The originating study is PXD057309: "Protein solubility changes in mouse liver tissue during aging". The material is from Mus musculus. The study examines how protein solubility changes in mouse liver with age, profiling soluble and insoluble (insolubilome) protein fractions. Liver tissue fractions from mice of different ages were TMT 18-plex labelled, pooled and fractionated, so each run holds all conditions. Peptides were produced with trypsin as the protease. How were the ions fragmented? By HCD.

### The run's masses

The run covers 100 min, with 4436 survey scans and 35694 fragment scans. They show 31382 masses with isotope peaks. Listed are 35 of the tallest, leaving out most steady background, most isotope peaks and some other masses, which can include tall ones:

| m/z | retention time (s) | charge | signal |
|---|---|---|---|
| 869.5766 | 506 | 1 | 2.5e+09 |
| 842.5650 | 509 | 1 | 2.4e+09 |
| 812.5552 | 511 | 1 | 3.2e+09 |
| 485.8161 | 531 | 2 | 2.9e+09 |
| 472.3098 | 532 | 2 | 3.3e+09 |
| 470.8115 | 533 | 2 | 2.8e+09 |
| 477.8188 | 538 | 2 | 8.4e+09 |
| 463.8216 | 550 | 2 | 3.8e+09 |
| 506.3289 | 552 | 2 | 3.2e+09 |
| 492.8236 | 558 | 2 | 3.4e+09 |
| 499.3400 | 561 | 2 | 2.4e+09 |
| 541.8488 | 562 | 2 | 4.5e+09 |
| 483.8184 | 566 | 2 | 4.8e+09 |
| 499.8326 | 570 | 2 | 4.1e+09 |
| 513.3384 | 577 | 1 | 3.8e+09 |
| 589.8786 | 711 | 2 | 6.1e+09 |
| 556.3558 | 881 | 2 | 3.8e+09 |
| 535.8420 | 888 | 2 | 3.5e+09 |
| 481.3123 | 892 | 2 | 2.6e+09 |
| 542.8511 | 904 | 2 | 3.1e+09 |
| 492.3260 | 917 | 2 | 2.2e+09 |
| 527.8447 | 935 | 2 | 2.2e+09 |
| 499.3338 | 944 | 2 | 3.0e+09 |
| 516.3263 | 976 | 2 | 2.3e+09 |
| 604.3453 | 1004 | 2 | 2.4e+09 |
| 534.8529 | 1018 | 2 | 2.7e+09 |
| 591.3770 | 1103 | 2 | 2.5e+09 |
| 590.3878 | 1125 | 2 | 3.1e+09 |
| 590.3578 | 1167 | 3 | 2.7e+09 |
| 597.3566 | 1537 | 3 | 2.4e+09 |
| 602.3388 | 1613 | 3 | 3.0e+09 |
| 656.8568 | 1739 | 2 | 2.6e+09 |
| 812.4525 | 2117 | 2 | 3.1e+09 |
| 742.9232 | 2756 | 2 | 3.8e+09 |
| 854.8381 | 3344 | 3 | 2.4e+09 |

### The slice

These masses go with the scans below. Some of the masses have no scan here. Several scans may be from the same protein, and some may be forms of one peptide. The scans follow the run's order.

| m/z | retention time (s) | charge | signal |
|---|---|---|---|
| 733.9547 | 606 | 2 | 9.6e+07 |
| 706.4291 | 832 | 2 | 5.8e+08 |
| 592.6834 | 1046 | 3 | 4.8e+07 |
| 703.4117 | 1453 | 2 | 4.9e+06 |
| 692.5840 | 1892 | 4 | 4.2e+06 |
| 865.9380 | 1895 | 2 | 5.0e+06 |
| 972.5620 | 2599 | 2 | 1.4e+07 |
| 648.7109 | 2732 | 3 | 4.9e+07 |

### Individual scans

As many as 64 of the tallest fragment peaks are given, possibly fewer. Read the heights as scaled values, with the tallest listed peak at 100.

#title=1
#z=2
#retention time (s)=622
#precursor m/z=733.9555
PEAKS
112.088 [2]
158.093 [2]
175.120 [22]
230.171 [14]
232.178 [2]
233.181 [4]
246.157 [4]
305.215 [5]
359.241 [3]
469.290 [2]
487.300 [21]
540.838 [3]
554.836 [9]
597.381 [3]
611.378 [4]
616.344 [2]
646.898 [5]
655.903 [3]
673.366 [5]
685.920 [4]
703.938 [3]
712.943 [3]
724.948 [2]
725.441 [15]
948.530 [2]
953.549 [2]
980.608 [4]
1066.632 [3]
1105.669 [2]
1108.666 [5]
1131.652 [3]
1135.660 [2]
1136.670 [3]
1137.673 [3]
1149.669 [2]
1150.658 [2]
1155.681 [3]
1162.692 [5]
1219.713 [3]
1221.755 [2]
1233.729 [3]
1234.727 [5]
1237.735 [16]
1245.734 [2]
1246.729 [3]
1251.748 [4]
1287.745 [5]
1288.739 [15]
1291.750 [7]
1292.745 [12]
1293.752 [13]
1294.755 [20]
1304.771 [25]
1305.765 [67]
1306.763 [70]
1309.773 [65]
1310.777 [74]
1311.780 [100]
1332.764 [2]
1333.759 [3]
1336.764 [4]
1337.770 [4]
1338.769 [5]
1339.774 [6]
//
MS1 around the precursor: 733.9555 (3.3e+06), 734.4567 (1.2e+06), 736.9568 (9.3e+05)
Match: (tmtpro)-GK(tmtpro)GEQIAR
P(correct): 99%
Runners-up: nothing close
Peak assignments: {"R-NH3 immonium": 112.088, "y1-NH3": 158.093, "y1": 175.120, "y2": 246.157, "cleaved tag": 305.215, "y3": 359.241, "y4-H2O": 469.290, "y4": 487.300, "b5^2+": 554.836, "b6^2+": 611.378, "y5": 616.344, "b7^2+": 646.898, "y6": 673.366, "precursor-H2O^2+": 724.948, "precursor-NH3^2+": 725.441, "b4": 980.608, "y7": 1105.669, "b5": 1108.666, "b6": 1221.755}

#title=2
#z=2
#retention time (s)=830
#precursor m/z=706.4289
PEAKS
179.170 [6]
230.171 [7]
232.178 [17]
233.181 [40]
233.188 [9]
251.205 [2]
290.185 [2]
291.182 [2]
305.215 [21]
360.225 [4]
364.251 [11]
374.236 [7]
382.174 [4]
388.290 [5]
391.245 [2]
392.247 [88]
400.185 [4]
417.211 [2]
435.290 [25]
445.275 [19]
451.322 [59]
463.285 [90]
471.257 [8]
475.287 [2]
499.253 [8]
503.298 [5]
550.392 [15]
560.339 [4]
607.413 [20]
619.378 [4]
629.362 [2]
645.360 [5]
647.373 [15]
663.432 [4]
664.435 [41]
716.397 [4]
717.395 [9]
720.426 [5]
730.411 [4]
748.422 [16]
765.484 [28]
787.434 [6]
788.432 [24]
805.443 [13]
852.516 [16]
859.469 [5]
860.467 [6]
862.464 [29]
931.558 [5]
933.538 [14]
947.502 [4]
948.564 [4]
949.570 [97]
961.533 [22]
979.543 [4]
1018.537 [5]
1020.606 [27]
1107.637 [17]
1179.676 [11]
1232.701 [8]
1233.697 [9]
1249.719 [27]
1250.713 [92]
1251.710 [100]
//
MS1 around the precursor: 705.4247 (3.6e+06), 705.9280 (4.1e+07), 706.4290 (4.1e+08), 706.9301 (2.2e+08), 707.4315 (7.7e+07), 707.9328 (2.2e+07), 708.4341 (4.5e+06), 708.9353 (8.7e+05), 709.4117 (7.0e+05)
Match: (tmtpro)-SAPSTGGVK(tmtpro)
P(correct): 99%
Runners-up: nothing close
Peak assignments: {"cleaved tag": 305.215, "a1": 364.251, "y5-H2O^2+": 374.236, "b1": 392.247, "PSTGG internal": 400.185, "a2": 435.290, "b2-H2O": 445.275, "y1": 451.322, "b2": 463.285, "y7^2+": 475.287, "PSTGGV internal": 499.253, "y2": 550.392, "b3": 560.339, "y3": 607.413, "a4": 619.378, "b4-H2O": 629.362, "b4": 647.373, "y4": 664.435, "a5": 720.426, "b5-H2O": 730.411, "b5": 748.422, "y5": 765.484, "b6-H2O": 787.434, "b6": 805.443, "y6": 852.516, "b7": 862.464, "y7-H2O": 931.558, "a8": 933.538, "y7": 949.570, "b8": 961.533, "y8": 1020.606}

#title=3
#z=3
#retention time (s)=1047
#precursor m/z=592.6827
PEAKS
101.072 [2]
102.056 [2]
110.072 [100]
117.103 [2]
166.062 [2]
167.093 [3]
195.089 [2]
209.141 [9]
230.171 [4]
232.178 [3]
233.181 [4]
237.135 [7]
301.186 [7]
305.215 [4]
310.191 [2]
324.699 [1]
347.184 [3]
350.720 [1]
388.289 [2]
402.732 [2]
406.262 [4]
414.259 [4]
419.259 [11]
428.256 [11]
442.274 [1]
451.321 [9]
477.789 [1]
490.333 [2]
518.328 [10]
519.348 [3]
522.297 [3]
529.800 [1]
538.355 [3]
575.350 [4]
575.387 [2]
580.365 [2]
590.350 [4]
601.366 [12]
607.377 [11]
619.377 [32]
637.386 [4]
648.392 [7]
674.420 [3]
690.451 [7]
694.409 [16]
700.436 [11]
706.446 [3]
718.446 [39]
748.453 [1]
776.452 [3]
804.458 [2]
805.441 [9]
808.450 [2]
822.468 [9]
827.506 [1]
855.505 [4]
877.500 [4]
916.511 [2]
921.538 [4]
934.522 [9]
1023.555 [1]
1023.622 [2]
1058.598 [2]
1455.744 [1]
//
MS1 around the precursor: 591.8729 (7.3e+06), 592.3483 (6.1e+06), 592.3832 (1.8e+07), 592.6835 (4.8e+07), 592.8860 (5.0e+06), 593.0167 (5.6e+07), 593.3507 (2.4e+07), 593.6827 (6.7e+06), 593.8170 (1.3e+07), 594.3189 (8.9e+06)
Match: (tmtpro)-NVTVHVQGGEK(tmtpro)
P(correct): 99%
Runners-up: nothing close
Peak assignments: {"Q immonium": 101.072, "E immonium": 102.056, "H immonium": 110.072, "VH-CO internal": 209.141, "VH internal": 237.135, "cleaved tag": 305.215, "y3-H2O^2+": 310.191, "y5-H2O^2+": 402.732, "b1": 419.259, "b5^2+": 428.256, "y1": 451.321, "b6^2+": 477.789, "a2": 490.333, "b2": 518.328, "y7^2+": 529.800, "y2": 580.365, "b3-H2O": 601.366, "b3": 619.377, "y3": 637.386, "a4": 690.451, "y4": 694.409, "b4-H2O": 700.436, "b4": 718.446, "y5-H2O": 804.458, "y5-NH3": 805.441, "y5": 822.468, "a5": 827.506, "b5": 855.505, "y6": 921.538, "y7": 1058.598}

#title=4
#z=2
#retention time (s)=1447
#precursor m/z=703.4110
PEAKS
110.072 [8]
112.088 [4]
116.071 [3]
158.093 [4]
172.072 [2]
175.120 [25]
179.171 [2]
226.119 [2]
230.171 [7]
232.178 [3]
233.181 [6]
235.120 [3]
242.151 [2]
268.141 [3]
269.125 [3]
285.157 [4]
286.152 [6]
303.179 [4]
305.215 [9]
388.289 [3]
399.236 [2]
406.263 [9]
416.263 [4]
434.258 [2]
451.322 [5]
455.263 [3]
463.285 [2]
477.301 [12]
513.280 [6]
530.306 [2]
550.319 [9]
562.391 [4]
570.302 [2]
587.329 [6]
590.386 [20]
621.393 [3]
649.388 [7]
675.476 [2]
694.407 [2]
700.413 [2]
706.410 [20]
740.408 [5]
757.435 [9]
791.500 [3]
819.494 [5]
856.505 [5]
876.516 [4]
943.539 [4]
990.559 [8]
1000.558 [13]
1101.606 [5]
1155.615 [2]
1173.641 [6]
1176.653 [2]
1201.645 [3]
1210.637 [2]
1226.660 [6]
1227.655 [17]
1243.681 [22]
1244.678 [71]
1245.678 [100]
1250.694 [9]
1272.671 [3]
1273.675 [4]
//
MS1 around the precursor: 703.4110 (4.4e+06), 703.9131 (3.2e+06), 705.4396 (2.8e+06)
Match: (tmtpro)-TGSVGIGNLQR
P(correct): 99%
Runners-up: nothing close
Peak assignments: {"R-NH3 immonium": 112.088, "y1-NH3": 158.093, "y1": 175.120, "IGN internal": 285.157, "y2-NH3": 286.152, "y2": 303.179, "cleaved tag": 305.215, "y3-NH3": 399.236, "b1": 406.263, "y3": 416.263, "b2": 463.285, "y4-NH3": 513.280, "y4": 530.306, "b3": 550.319, "y5-NH3": 570.302, "y5": 587.329, "a4": 621.393, "b4": 649.388, "precursor-H2O^2+": 694.407, "y6": 700.413, "b5": 706.410, "y7-NH3": 740.408, "y7": 757.435, "a6": 791.500, "b6": 819.494, "y8": 856.505, "b7": 876.516, "y9": 943.539, "b8": 990.559, "y10": 1000.558}

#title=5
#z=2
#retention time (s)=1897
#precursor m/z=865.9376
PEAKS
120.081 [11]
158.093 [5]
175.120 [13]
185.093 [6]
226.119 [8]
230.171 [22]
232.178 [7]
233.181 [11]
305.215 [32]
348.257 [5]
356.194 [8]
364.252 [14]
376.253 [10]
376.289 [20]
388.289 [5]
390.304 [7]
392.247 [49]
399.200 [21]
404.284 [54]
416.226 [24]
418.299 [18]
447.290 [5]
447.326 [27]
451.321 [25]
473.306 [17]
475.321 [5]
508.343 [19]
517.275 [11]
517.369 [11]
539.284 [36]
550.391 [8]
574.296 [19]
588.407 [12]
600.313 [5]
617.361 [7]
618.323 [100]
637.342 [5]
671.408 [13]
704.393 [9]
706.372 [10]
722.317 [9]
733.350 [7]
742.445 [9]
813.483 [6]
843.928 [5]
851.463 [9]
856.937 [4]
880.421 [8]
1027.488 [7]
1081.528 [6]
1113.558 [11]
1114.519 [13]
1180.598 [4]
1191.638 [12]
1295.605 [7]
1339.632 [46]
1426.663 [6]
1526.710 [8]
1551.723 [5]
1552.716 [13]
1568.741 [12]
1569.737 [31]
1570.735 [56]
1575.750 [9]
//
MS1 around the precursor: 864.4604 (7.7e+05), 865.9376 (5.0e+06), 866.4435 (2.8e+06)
Match: (tmtpro)-SPQSFFDTTPSGR
P(correct): 90%
Runners-up: nothing close
Peak assignments: {"F immonium": 120.081, "y1-NH3": 158.093, "y1": 175.120, "cleaved tag": 305.215, "a1": 364.252, "b1": 392.247, "y4-NH3": 399.200, "y4": 416.226, "y5": 517.275, "y6-H2O": 600.313, "b3": 617.361, "y6": 618.323, "b4": 704.393, "PQSFFD internal": 722.317, "y7": 733.350, "b5": 851.463, "precursor-H2O^2+": 856.937, "y8": 880.421, "y9": 1027.488, "b7": 1113.558, "y10": 1114.519, "y12": 1339.632}

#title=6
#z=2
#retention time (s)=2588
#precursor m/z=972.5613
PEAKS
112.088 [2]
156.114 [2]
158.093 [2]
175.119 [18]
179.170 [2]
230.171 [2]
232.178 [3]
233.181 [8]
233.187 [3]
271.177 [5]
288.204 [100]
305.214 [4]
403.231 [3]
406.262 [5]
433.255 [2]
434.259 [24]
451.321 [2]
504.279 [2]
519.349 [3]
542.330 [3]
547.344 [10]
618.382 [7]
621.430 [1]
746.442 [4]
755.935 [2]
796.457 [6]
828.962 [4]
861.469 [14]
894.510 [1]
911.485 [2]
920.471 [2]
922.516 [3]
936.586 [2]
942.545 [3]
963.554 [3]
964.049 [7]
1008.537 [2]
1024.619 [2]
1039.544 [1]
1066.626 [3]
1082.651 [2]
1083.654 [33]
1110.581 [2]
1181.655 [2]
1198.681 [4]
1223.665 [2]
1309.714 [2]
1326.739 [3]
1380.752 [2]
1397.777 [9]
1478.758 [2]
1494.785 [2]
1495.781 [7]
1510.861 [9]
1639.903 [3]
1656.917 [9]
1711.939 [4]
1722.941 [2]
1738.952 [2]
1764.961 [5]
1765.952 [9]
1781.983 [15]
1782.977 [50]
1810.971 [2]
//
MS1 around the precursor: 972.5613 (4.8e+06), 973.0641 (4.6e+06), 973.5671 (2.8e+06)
Match: (tmtpro)-EIAQDFK(tmtpro)TDLR
P(correct): 99%
Runners-up: nothing close
Peak assignments: {"R-NH3 immonium": 112.088, "y1-NH3": 158.093, "y1": 175.119, "y2-NH3": 271.177, "y2": 288.204, "cleaved tag": 305.214, "y3": 403.231, "a1": 406.262, "b1": 434.259, "y4": 504.279, "a2": 519.349, "y6^2+": 542.330, "b2": 547.344, "b3": 618.382, "b4": 746.442, "y10^2+": 755.935, "DFK(tmtpro)T internal": 796.457, "b9^2+": 828.962, "b5": 861.469, "y5": 936.586, "precursor-H2O^2+": 963.554, "precursor-NH3^2+": 964.049, "b6": 1008.537, "y6-NH3": 1066.626, "y6": 1083.654, "y7-NH3": 1181.655, "y7": 1198.681, "y8-NH3": 1309.714, "y8": 1326.739, "y9-NH3": 1380.752, "y9": 1397.777, "y10": 1510.861, "b9-NH3": 1639.903, "b9": 1656.917}

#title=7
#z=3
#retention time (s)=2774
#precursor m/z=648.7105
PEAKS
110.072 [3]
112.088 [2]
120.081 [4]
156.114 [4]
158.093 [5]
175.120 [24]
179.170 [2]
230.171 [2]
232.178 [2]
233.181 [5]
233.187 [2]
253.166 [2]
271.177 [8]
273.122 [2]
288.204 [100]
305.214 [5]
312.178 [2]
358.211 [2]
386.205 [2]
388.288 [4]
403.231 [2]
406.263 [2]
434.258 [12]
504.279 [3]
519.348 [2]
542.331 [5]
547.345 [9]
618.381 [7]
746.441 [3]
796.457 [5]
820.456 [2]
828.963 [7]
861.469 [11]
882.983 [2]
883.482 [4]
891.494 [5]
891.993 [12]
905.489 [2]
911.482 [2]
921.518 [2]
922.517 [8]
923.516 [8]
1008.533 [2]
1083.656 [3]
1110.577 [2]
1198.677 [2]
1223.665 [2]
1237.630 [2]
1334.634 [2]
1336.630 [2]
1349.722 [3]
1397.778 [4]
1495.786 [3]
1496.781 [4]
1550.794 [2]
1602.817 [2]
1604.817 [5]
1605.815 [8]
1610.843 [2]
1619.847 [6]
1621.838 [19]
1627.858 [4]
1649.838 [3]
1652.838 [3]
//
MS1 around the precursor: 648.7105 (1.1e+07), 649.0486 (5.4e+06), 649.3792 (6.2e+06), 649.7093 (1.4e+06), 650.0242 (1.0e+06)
Same neutral mass as scan 6, in a different charge state, but 3 min later. Recurring here: scan 6's y1, y2, y3, y4, y6, y6^2+, y7 and y9.
Match: (tmtpro)-EIAQDFK(tmtpro)TDLR
P(correct): 99%
Runners-up: nothing close
Peak assignments: {"R-NH3 immonium": 112.088, "F immonium": 120.081, "y1-NH3": 158.093, "y1": 175.120, "y2-NH3": 271.177, "y2": 288.204, "cleaved tag": 305.214, "y3-NH3": 386.205, "y3": 403.231, "a1": 406.263, "b1": 434.258, "y4": 504.279, "a2": 519.348, "y6^2+": 542.331, "b2": 547.345, "b3": 618.381, "b4": 746.441, "DFK(tmtpro)T internal": 796.457, "b9-NH3^2+": 820.456, "b9^2+": 828.963, "b5": 861.469, "b6": 1008.533, "y6": 1083.656, "y7": 1198.677, "y9": 1397.778}

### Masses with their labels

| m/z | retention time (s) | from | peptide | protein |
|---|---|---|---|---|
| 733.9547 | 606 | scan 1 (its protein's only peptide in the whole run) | (tmtpro)-GK(tmtpro)GEQIAR | Rab10 (rests on one peptide) |
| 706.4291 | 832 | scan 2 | (tmtpro)-SAPSTGGVK(tmtpro) | H3-3a (or a close relative) |
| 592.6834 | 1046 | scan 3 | (tmtpro)-NVTVHVQGGEK(tmtpro) | Abcc3 |
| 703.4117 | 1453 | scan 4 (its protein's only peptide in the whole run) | (tmtpro)-TGSVGIGNLQR | Pkp4 (rests on one peptide) |
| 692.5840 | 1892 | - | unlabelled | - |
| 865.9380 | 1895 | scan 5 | (tmtpro)-SPQSFFDTTPSGR | Abcc3 |
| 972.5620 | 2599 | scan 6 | (tmtpro)-EIAQDFK(tmtpro)TDLR | H3-3a (or a close relative) |
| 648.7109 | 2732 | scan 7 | (tmtpro)-EIAQDFK(tmtpro)TDLR | H3-3a (or a close relative) |

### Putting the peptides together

- Scans 2, 6 and 7: 2 peptides of Histone H3.3 (H3-3a, P84244). These scans cover residues 29-37 and 74-84 of its 136 residues. Each could also come from a close relative.
- Scans 3 and 5: 2 peptides of ATP-binding cassette sub-family C member 3 (Abcc3, B2RX12). These scans cover residues 1051-1063 and 1304-1314 of its 1523 residues.